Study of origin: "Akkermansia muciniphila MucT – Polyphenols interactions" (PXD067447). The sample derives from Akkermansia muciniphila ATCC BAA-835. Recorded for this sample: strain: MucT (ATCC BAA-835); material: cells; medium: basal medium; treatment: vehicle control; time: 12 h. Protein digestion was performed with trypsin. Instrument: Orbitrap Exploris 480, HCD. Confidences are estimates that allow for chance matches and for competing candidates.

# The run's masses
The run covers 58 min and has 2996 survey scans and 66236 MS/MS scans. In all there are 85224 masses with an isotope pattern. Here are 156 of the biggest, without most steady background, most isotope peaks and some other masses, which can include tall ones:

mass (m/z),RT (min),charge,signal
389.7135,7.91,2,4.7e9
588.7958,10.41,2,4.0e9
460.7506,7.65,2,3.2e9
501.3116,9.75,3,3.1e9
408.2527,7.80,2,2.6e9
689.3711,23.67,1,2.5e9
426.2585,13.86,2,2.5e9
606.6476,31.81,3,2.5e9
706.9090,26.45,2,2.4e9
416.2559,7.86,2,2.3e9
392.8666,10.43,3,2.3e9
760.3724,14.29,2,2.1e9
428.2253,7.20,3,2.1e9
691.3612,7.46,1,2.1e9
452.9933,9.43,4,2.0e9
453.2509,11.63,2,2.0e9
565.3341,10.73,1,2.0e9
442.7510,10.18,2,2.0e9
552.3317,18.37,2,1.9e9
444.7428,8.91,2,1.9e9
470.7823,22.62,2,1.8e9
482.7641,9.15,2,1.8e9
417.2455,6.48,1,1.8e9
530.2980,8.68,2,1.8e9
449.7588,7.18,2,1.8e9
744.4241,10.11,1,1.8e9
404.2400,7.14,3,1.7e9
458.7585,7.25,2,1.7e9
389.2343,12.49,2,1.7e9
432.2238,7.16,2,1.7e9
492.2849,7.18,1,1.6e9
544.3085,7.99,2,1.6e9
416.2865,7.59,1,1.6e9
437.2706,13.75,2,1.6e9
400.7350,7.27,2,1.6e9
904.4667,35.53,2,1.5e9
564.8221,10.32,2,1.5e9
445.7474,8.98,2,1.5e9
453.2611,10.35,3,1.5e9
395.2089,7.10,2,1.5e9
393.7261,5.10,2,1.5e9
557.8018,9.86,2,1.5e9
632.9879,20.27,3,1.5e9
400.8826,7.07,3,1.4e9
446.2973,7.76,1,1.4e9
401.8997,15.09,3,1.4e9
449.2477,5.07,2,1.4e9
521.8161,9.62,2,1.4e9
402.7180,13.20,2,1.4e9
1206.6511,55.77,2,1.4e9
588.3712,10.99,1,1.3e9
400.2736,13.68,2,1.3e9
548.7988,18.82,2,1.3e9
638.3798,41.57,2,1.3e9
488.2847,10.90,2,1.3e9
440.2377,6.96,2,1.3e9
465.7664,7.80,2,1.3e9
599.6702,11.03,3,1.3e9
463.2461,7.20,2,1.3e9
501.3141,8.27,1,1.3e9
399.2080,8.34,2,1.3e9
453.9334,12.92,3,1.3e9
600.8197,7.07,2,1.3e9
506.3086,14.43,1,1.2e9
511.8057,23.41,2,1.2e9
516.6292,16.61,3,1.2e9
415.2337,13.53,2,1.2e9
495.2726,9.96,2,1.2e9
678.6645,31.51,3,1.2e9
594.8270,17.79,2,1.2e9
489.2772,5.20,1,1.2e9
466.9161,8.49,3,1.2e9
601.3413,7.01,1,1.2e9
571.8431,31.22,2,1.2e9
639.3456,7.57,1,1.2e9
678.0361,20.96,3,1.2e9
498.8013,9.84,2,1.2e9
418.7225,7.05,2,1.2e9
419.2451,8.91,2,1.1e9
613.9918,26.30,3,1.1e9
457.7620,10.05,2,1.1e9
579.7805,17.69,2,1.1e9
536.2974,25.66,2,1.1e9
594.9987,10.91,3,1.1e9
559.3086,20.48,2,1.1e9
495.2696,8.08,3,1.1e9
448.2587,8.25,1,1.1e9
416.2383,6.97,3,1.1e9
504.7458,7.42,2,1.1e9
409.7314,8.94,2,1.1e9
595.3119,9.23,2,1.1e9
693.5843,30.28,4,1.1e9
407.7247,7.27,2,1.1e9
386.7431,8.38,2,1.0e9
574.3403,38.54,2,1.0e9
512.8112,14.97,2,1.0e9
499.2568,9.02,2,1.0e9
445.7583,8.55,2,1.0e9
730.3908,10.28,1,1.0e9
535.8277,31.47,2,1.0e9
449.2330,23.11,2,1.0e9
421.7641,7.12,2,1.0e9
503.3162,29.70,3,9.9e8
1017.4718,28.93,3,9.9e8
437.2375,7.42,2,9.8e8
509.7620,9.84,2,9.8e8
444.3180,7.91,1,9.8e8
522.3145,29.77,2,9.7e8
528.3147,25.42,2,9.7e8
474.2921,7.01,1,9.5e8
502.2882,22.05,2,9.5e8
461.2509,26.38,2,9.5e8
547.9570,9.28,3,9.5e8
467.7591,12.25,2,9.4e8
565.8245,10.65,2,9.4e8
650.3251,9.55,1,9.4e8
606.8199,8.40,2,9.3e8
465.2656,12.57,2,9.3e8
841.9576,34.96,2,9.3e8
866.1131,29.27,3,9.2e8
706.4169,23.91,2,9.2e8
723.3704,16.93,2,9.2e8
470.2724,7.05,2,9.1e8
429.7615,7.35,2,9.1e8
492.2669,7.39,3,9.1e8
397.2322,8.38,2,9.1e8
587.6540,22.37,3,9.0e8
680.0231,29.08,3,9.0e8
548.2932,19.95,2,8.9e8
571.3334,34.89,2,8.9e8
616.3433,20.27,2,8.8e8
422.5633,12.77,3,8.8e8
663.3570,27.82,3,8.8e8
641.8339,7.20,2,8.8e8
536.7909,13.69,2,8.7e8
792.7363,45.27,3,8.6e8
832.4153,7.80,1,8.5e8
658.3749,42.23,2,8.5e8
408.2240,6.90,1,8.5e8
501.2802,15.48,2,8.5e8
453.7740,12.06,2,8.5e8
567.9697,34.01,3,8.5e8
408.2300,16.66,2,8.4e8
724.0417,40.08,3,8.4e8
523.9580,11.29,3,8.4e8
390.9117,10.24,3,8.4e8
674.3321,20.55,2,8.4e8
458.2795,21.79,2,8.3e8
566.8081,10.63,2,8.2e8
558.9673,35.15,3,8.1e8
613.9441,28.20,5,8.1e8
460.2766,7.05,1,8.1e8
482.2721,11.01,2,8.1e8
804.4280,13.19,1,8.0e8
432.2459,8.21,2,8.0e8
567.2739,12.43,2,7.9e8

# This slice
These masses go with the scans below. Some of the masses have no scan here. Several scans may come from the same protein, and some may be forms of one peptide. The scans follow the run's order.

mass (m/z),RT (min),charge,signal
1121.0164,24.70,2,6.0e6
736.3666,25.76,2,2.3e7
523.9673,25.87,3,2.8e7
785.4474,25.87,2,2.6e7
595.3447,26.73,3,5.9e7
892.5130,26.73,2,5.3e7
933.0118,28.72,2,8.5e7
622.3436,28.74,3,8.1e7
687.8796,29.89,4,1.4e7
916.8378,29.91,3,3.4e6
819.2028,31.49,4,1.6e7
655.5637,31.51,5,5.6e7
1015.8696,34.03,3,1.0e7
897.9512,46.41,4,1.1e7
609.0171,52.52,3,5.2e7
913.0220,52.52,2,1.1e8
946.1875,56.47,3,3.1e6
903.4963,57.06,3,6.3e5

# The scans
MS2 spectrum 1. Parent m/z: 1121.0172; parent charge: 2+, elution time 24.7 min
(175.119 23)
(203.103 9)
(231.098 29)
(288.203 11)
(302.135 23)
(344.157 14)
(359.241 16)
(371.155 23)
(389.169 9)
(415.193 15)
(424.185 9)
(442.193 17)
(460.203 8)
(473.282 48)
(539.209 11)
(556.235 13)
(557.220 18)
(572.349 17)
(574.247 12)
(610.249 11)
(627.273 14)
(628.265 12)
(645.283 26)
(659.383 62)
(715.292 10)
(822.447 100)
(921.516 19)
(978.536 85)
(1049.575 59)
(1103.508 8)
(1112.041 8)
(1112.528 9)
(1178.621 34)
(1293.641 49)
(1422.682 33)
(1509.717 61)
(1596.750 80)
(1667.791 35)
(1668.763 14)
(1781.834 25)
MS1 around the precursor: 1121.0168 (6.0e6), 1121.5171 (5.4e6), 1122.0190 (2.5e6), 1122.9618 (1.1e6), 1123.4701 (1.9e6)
Labelled peaks:
y1+ +R 175.119
y2+ +I 288.203
y3+ +A 359.241
y4+ +N 473.282
y5+ +V 572.349
y6+ +S 659.383
y7+ +Y 822.447
y8+ +V 921.516
y9+ +G 978.536
y10+ +A 1049.575
y11+ +E 1178.621
y12+ +D 1293.641
y13+ +E 1422.682
y14+ +S 1509.717
y15+ +S 1596.750
y16+ +A 1667.791
y17+ +N 1781.834
b2+ +TE 231.098
b3+ +A 302.135
b4+ +S 389.169
b5+ +A 460.203
b6+ +N 574.247
b7+ +A 645.283
b4-H2O+ 371.155
b5-H2O+ 442.193
b6-H2O+ 556.235
b6-NH3+ 557.220
b7-H2O+ 627.273
b8-NH3+ 715.292
a2+ 203.103
int(ASAN) 344.157
Peptide call: TEASANASSEDEAGVYSVNAIR, confident, 99%
Protein: Cell division protein FtsA (Amuc_1101, B2UR42)

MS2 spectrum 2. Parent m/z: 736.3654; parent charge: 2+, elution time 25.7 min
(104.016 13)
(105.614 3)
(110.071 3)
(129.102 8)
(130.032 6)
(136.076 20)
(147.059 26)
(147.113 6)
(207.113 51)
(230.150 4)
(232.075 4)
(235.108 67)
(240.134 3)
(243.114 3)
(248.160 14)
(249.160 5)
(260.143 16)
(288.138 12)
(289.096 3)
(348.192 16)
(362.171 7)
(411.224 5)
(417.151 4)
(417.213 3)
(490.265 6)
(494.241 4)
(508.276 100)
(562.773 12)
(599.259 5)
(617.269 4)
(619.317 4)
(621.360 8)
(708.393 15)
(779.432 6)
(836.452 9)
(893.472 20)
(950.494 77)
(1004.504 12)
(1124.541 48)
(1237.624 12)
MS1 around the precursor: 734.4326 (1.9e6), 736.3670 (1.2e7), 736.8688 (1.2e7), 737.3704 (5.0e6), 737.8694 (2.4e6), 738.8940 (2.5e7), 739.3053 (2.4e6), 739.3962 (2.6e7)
Labelled peaks:
y1+ +K 147.113
y2+ +T 248.160
y3+ +Y 411.224
y4+ +P 508.276
y5+ +L 621.360
y6+ +S 708.393
y7+ +A 779.432
y8+ +G 836.452
y9+ +G 893.472
y10+ +G 950.494
y11+ +C[Propionamide] 1124.541
y11++ 562.773
y12+ +L 1237.624
y12++ 619.317
b2+ +AY 235.108
b3+ +L 348.192
y1-H2O+ 129.102
y2-H2O+ 230.150
y4-H2O+ 490.265
a2+ 207.113
int(C[Propionamide]G) 232.075
int(LC[Propionamide]-CO) 260.143
int(LC[Propionamide]) 288.138
int(C[Propionamide]GG) 289.096
int(PYT) 362.171
imm Y 136.076
Peptide call: AYLC[Propionamide]GGGASLPYTK, fairly confident, 90%
Protein: Cell division protein FtsA (Amuc_1101, B2UR42)

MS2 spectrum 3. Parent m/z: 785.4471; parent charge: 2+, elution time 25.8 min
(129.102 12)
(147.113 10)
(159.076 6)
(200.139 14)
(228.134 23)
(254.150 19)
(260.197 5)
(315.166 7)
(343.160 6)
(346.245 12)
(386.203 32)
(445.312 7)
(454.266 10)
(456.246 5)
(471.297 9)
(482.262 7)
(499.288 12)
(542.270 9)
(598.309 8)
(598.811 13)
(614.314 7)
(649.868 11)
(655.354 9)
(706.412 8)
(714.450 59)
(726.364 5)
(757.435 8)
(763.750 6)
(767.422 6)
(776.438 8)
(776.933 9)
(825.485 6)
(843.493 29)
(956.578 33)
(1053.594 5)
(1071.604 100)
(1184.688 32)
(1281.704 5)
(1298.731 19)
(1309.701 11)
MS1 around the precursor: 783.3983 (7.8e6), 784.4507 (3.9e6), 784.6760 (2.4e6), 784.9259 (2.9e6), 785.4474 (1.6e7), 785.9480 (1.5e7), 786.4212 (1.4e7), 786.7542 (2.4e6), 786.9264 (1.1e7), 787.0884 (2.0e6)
Labelled peaks:
y1+ +K 147.113
y3+ +AK 346.245
y4+ +V 445.312
y7+ +PTA 714.450
y8+ +E 843.493
y9+ +L 956.578
y10+ +D 1071.604
y11+ +I 1184.688
y12+ +N 1298.731
y12++ 649.868
y13++ +L 706.412
b2+ +AS 159.076
b4+ +LN 386.203
b5+ +I 499.288
b6+ +D 614.314
y1-H2O+ 129.102
y8-H2O+ 825.485
y10-H2O+ 1053.594
y12-NH3+ 1281.704
b3-H2O+ 254.150
b5-NH3+ 482.262
p-H2O++ 776.438
p-NH3++ 776.933
int(AK) 200.139
int(LN) 228.134
int(SLN) 315.166
int(NID) 343.160
int(LNID) 456.246
Peptide call: ASLNIDLEPTAVAKK, confident, 99%
Protein: Cell division protein FtsA (Amuc_1101, B2UR42)

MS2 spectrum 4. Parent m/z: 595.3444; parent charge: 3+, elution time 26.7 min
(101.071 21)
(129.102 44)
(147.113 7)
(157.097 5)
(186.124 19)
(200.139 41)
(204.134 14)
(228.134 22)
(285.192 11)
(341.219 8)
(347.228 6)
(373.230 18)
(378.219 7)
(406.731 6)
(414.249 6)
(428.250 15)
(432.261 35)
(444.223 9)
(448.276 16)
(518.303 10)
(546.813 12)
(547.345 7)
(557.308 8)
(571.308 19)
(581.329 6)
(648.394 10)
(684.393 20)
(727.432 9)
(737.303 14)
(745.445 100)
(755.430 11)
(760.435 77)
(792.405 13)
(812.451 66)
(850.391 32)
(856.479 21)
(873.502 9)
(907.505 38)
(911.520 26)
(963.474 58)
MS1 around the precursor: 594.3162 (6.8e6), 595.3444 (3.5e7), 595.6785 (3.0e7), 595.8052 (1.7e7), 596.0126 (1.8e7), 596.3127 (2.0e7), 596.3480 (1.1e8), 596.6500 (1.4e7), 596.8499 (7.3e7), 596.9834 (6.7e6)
Labelled peaks:
y1+ +K 147.113
y3+ +SI 347.228
y4+ +T 448.276
y5+ +V 547.345
y6+ +T 648.394
y7+ +P 745.445
y7++ 373.230
y8+ +Q 873.502
b2+ +KA 200.139
b5+ +EEI 571.308
b6+ +L 684.393
b7+ +A 755.430
b7++ 378.219
b8+ +G 812.451
b8++ 406.731
b9+ +V 911.520
y1-H2O+ 129.102
y7-H2O+ 727.432
y8-NH3+ 856.479
y8-H2O++ 428.250
int(GV) 157.097
int(VQ) 228.134
int(LAGV) 341.219
imm Q 101.071
Peptide call: KAEEILAGVQPTVTSIK, confident, 99%
Protein: Cell division protein FtsA (Amuc_1101, B2UR42)

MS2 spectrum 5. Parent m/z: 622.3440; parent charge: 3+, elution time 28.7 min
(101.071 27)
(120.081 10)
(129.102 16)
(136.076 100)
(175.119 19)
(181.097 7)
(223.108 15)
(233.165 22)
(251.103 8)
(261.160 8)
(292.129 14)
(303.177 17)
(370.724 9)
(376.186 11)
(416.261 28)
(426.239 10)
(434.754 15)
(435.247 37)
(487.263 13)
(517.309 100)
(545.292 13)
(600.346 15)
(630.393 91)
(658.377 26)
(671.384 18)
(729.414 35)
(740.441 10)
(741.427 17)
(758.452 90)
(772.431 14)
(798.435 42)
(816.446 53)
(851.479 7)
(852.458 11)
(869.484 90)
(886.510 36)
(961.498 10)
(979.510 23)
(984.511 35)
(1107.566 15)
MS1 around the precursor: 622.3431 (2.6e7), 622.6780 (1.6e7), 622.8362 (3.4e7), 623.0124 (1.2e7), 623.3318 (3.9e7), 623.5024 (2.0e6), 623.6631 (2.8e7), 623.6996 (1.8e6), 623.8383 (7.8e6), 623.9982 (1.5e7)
Labelled peaks:
y1+ +R 175.119
y2+ +Q 303.177
y3+ +L 416.261
y4+ +T 517.309
y5+ +L 630.393
y6+ +Q 758.452
y7+ +Q 886.510
b5+ 545.292
b6+ +L 658.377
b7+ +A 729.414
b8+ +S 816.446
b9+ +Y 979.510
b10+ +Q 1107.566
y6-H2O+ 740.441
y6-NH3+ 741.427
y6-H2O++ 370.724
y7-NH3+ 869.484
y7-H2O++ 434.754
y7-NH3++ 435.247
b4-H2O+ 426.239
b8-H2O+ 798.435
b9-H2O+ 961.498
int(SY-CO) 223.108
int(SY) 251.103
int(YQ) 292.129
imm Q 101.071
imm Y 136.076
Peptide call: KLDSTLASYQQLTLQR, confident, 99%
Protein: Cell division protein FtsA (Amuc_1101, B2UR42)
Apparently also in the isolation window: LFDPTAITNPR [z=2] - b2+ 261.160, b3+ 376.186, y4+ 487.263, y5+ 600.346, y6+ 671.384, y7+ 772.431, y9+ 984.511

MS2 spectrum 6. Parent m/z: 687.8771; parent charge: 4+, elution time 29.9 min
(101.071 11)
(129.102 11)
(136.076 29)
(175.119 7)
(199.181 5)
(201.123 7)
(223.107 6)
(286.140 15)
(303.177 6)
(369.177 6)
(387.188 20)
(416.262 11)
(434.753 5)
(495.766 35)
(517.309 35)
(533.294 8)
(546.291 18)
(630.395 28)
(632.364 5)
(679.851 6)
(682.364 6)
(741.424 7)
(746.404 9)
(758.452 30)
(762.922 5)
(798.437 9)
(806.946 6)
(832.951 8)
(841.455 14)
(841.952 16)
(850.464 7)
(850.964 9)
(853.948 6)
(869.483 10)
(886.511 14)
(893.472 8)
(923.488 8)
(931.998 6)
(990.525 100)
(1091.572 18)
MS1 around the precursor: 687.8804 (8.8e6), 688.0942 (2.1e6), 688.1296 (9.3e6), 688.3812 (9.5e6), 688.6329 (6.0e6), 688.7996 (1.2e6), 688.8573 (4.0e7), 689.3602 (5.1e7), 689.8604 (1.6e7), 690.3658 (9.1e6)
Compared with scan 5, the neutral mass is about 883.47 Da heavier. The peaks in common include that scan's y1+, y2+, y3+, y4+, y5+, y6+ and y7+.
Labelled peaks:
y1+ +R 175.119
y2+ +Q 303.177
y3+ +L 416.262
y4+ +T 517.309
y5+ +L 630.395
y6+ +Q 758.452
y7+ +Q 886.511
b14++ 806.946
b15++ +S 850.464
b16++ +Y 931.998
y6-NH3+ 741.424
y7-NH3+ 869.483
y7-H2O++ 434.753
b3-NH3+ 369.177
b13-NH3++ 762.922
b14-NH3++ 798.437
b15-H2O++ 841.455
b15-NH3++ 841.952
b16-NH3++ 923.488
a1+ 101.071
imm Y 136.076
b15++ 13C 850.964
Peptide call: QKEQELKKLDSTLASYQQLTLQR, fairly confident, 90%
Protein: Cell division protein FtsA (Amuc_1101, B2UR42)
Apparently also in the isolation window: ADVTPFNVGDTIK [z=2] - b3+ 286.140, b4+ 387.188, y5+ 533.294, y6+ 632.364, y7+ 746.404, y8+ 893.472, y9+ 990.525, y10+ 1091.572

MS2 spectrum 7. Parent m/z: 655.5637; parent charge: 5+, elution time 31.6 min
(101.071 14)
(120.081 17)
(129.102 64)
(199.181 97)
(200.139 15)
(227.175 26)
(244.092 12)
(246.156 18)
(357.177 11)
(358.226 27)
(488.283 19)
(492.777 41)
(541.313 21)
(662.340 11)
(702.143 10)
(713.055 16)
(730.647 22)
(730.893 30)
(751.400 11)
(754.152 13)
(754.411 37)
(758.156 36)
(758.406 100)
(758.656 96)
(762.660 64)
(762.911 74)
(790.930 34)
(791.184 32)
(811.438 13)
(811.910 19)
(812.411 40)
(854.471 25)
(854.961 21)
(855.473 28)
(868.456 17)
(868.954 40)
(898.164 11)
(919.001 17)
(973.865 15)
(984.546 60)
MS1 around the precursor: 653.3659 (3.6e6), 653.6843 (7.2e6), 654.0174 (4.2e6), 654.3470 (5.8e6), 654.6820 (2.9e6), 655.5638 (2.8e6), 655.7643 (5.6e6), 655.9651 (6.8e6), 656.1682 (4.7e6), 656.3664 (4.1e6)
Labelled peaks:
y2+ +AR 246.156
y4+ +LE 488.283
y6++ +VK 358.226
y9+ +PGD 984.546
y9++ 492.777
y13++ 754.411
y15++ +SL 854.471
y16++ +E 919.001
y26+++ 973.865
b2+ +II 227.175
a2+ 199.181
int(IQD) 357.177
imm Q 101.071
imm F 120.081
Peptide call: IIQDLQAKIDGNKESLFTFKPGDVKLEAR, fairly confident, 90%
Protein: Cell division protein FtsA (Amuc_1101, B2UR42)

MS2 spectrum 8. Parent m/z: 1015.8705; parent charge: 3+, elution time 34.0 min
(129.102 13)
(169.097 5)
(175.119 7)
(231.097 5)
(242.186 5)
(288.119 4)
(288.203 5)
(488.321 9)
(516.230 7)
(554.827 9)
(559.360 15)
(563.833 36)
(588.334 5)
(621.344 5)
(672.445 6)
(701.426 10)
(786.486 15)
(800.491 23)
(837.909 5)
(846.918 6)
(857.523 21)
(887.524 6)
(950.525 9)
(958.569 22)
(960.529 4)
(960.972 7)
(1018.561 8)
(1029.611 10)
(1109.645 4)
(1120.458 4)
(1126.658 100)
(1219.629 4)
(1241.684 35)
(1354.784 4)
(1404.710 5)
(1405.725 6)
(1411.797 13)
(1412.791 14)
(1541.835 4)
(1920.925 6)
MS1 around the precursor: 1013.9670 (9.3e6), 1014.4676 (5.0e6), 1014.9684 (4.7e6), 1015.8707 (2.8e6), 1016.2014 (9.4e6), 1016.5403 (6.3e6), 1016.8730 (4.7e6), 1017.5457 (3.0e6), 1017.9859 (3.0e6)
Labelled peaks:
y1+ +R 175.119
y2+ +I 288.203
y4+ +TV 488.321
y5+ +A 559.360
y6+ +L 672.445
y7+ +N 786.486
y8+ +A 857.523
y9+ +T 958.569
y10+ +A 1029.611
y11+ +P 1126.658
y11++ 563.833
y12+ +D 1241.684
y12++ 621.344
y13+ +L 1354.784
y14+ +G 1411.797
b2+ +LK 242.186
b6+ 588.334
b7+ +L 701.426
b8+ +V 800.491
b9+ +S 887.524
b10+ +M 1018.561
b12+ +SN 1219.629
b14+ +GQ 1404.710
y11-NH3+ 1109.645
y11-H2O++ 554.827
b17-NH3++ 837.909
int(PA) 169.097
int(TE) 231.097
int(TEG) 288.119
b14+ 13C 1405.725
y14+ 13C 1412.791
Peptide call: LKTTSGLVSMSNGQTEGLDPATANLATVIR, confident, 99%
Protein: Cell division protein FtsA (Amuc_1101, B2UR42)

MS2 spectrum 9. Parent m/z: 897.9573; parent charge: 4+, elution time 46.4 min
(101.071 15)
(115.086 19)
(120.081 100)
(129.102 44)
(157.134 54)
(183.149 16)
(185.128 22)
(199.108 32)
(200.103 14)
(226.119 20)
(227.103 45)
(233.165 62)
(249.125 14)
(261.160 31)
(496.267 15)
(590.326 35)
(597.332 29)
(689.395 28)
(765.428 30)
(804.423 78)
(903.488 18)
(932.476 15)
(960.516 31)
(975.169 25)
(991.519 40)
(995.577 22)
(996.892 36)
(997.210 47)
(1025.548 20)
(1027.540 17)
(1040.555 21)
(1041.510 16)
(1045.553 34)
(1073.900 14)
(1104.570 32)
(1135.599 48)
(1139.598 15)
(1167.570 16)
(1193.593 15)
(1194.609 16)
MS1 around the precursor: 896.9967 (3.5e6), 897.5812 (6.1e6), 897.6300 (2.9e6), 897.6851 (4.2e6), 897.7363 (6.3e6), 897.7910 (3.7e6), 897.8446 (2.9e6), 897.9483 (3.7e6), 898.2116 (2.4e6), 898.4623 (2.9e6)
Labelled peaks:
y5+ 590.326
y6+ +V 689.395
y7+ +D 804.423
y8+ +V 903.488
y9+ +G 960.516
y11+ +GS 1104.570
y22++ 1167.570
b8+ 932.476
b9+ +I 1045.553
b21++ 1193.593
y20-H2O++ 1041.510
b9-H2O+ 1027.540
a2+ 249.125
imm F 120.081
Peptide call: EFLEDKLGIPISFFNPMHNVGVGSGVDVNTISR, fairly confident, 90%
Protein: Cell division protein FtsA (Amuc_1101, B2UR42)

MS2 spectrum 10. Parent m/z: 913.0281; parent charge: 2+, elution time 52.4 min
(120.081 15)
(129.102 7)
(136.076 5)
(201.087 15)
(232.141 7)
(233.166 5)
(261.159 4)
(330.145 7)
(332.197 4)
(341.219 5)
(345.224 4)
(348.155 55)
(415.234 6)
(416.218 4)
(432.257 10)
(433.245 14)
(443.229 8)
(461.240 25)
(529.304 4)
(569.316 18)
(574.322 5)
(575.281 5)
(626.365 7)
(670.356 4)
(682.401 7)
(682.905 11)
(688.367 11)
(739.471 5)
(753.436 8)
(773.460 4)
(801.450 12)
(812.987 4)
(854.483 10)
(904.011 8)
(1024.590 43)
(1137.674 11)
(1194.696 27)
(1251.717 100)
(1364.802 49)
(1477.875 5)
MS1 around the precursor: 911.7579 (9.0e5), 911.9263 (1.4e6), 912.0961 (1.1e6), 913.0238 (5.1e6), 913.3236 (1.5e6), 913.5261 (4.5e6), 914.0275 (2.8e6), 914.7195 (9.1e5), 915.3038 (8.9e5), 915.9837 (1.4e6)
Labelled peaks:
y2+ +GR 232.141
y3+ +I 345.224
y4+ +S 432.257
y5+ +H 569.316
y6+ +I 682.401
y7+ +A 753.436
y8+ +T 854.483
y10+ +IG 1024.590
y11+ +L 1137.674
y12+ +G 1194.696
y13+ +G 1251.717
y13++ 626.365
y14+ +L 1364.802
y14++ 682.905
y15+ +I 1477.875
y16++ +F 812.987
b2+ +EA 201.087
b3+ +F 348.155
b4+ +I 461.240
b5+ +L 574.322
b7+ +GG 688.367
b8+ +L 801.450
y4-NH3+ 415.234
b3-H2O+ 330.145
b4-H2O+ 443.229
b7-H2O+ 670.356
a4+ 433.245
a8+ 773.460
p-H2O++ 904.011
int(FI-CO) 233.166
int(FI) 261.159
int(AFI) 332.197
int(ILGG) 341.219
imm F 120.081
Peptide call: EAFILGGLIGTAIHSIGR, fairly confident, 90%
Protein: Cell division protein FtsA (Amuc_1101, B2UR42)

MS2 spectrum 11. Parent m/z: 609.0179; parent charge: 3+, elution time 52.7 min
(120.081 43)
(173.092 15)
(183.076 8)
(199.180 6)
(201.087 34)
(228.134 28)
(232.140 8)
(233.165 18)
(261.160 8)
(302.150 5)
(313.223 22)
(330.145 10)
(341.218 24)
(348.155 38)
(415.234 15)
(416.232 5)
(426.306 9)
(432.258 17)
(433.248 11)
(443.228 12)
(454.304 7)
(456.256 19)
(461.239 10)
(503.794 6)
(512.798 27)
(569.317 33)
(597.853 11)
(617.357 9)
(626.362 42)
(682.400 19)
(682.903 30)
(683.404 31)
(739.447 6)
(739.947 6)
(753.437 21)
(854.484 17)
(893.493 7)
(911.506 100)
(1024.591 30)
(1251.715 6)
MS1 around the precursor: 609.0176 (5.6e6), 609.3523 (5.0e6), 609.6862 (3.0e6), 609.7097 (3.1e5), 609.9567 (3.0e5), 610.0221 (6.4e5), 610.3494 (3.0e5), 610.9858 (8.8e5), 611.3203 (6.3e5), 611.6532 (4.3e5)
Same neutral mass as scan 10, in a different charge state and at about the same time. Shared peaks include scan 10's y5+, y6+, y7+, y8+, y10+, y13+, y13++ and y14++.
Labelled peaks:
y2+ +GR 232.140
y4+ +SI 432.258
y5+ +H 569.317
y6+ +I 682.400
y7+ +A 753.437
y8+ +T 854.484
y9+ +G 911.506
y9++ 456.256
y10+ +I 1024.591
y10++ 512.798
y12++ +GL 597.853
y13+ +G 1251.715
y13++ 626.362
y14++ +L 682.903
y15++ +I 739.447
b2+ +EA 201.087
b3+ +F 348.155
b4+ +I 461.239
y4-NH3+ 415.234
y9-H2O+ 893.493
y10-H2O++ 503.794
y13-H2O++ 617.357
b2-H2O+ 183.076
b3-H2O+ 330.145
b4-H2O+ 443.228
a2+ 173.092
a4+ 433.248
int(LGG) 228.134
int(FI-CO) 233.165
int(FI) 261.160
int(ILGG) 341.218
imm F 120.081
y14++ 13C 683.404
y15++ 13C 739.947
Peptide call: EAFILGGLIGTAIHSIGR, confident, 99%
Protein: Cell division protein FtsA (Amuc_1101, B2UR42)

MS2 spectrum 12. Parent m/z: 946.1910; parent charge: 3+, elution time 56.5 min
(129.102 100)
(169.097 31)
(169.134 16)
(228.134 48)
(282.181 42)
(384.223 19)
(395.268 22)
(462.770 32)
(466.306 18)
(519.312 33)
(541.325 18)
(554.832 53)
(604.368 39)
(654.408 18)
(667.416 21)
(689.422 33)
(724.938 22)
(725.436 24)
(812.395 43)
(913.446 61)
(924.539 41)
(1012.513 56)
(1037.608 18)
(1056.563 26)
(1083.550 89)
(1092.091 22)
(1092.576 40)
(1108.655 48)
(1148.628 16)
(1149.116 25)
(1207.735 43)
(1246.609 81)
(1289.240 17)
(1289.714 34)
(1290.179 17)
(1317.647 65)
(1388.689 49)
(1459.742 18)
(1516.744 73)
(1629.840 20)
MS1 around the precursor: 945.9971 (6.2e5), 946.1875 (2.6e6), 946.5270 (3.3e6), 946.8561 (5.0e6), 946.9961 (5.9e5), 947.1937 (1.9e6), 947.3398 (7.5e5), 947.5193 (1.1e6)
Labelled peaks:
y7+ 812.395
y8+ +T 913.446
y9+ +V 1012.513
y10+ +A 1083.550
y11+ +Y 1246.609
y12+ +A 1317.647
y13+ +A 1388.689
y14+ +A 1459.742
y15+ +G 1516.744
y16+ +L 1629.840
y22++ 1056.563
y23++ +A 1092.091
y24++ +I 1148.628
b5+ 541.325
b6+ +I 654.408
b7+ +A 725.436
b10+ +GAA 924.539
b10++ 462.770
b11+ +I 1037.608
b11++ 519.312
b12+ +A 1108.655
b12++ 554.832
b13+ +V 1207.735
b13++ 604.368
b15++ +LG 689.422
b16++ +A 724.938
y1-H2O+ 129.102
int(PA) 169.097
int(PAI) 282.181
int(PAII) 395.268
int(PAIIA) 466.306
Peptide call: KMPAIIAGAAIAVLGAAAYAVTGYMGEKK, confident, 99%
Protein: Cell division protein FtsA (Amuc_1101, B2UR42)

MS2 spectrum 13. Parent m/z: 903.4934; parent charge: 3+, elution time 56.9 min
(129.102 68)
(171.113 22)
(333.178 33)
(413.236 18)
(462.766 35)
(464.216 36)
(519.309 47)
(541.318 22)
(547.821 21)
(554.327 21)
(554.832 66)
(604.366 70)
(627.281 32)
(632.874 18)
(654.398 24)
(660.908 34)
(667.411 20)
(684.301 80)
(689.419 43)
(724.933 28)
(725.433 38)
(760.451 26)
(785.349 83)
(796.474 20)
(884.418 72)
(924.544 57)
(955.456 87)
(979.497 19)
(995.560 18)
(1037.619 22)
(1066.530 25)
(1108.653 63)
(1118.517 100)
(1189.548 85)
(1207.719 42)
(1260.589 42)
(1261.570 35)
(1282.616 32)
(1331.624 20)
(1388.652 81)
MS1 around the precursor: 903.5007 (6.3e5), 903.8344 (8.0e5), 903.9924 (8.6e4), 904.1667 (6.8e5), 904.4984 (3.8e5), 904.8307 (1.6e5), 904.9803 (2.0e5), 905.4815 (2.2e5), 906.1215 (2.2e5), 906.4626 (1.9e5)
Relative to scan 12, the neutral mass is about 128.09 Da lighter. Recurring here: scan 12's b11+, b11++, b12+, b12++, b13+, b13++, b15++ and b16++. Moved by the same mass: scan 12's y7+ to 684.301 (y6+ here), y8+ to 785.349 (y7+ here), y9+ to 884.418 (y8+ here), y10+ to 955.456 (y9+ here), y11+ to 1118.517 (y10+ here).
Labelled peaks:
y3+ +GEK 333.178
y4+ +M 464.216
y5+ +Y 627.281
y6+ +G 684.301
y7+ +T 785.349
y8+ +V 884.418
y9+ +A 955.456
y10+ +Y 1118.517
y11+ +A 1189.548
y12+ +A 1260.589
y13+ +A 1331.624
y14+ +G 1388.652
b5+ 541.318
b6+ +I 654.398
b7+ +A 725.433
b10+ +GAA 924.544
b10++ 462.766
b11+ +I 1037.619
b11++ 519.309
b12+ +A 1108.653
b12++ 554.832
b13+ +V 1207.719
b13++ 604.366
b14++ +L 660.908
b15++ +G 689.419
b16++ +A 724.933
b17++ +A 760.451
y1-H2O+ 129.102
Peptide call: KMPAIIAGAAIAVLGAAAYAVTGYMGEK, confident, 98%
Protein: Cell division protein FtsA (Amuc_1101, B2UR42)
Apparently also in the isolation window: IGIEITDSPYVVTNMR [z=2] - b2+ 171.113, b4+ 413.236, y8+ 979.497, y9+ 1066.530, y11+ 1282.616

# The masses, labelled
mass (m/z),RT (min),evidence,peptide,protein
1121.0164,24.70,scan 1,TEASANASSEDEAGVYSVNAIR,Cell division protein FtsA (B2UR42)
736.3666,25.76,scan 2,AYLC[Propionamide]GGGASLPYTK,Cell division protein FtsA (B2UR42)
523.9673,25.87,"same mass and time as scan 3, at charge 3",ASLNIDLEPTAVAKK,Cell division protein FtsA (B2UR42)
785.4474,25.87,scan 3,ASLNIDLEPTAVAKK,Cell division protein FtsA (B2UR42)
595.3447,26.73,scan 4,KAEEILAGVQPTVTSIK,Cell division protein FtsA (B2UR42)
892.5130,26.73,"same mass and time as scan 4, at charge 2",KAEEILAGVQPTVTSIK,Cell division protein FtsA (B2UR42)
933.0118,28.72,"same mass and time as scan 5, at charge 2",KLDSTLASYQQLTLQR,Cell division protein FtsA (B2UR42)
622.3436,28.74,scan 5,KLDSTLASYQQLTLQR,Cell division protein FtsA (B2UR42)
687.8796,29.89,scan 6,QKEQELKKLDSTLASYQQLTLQR,Cell division protein FtsA (B2UR42)
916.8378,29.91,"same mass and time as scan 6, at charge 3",QKEQELKKLDSTLASYQQLTLQR,Cell division protein FtsA (B2UR42)
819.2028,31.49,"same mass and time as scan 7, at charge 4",IIQDLQAKIDGNKESLFTFKPGDVKLEAR,Cell division protein FtsA (B2UR42)
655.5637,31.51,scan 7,IIQDLQAKIDGNKESLFTFKPGDVKLEAR,Cell division protein FtsA (B2UR42)
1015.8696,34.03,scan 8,LKTTSGLVSMSNGQTEGLDPATANLATVIR,Cell division protein FtsA (B2UR42)
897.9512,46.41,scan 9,EFLEDKLGIPISFFNPMHNVGVGSGVDVNTISR,Cell division protein FtsA (B2UR42)
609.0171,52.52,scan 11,EAFILGGLIGTAIHSIGR,Cell division protein FtsA (B2UR42)
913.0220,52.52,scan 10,EAFILGGLIGTAIHSIGR,Cell division protein FtsA (B2UR42)
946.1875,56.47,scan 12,KMPAIIAGAAIAVLGAAAYAVTGYMGEKK,Cell division protein FtsA (B2UR42)
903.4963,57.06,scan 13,KMPAIIAGAAIAVLGAAAYAVTGYMGEK,Cell division protein FtsA (B2UR42)

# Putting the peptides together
- Scans 1, 2, 3, 4, 5, 6, 7, 8, 9, 10, 11, 12 and 13: 12 peptides of Cell division protein FtsA (Amuc_1101, B2UR42). These scans cover residues 212-241, 270-349, 355-399, 407-429, 493-514 and 528-556 of its 594 residues.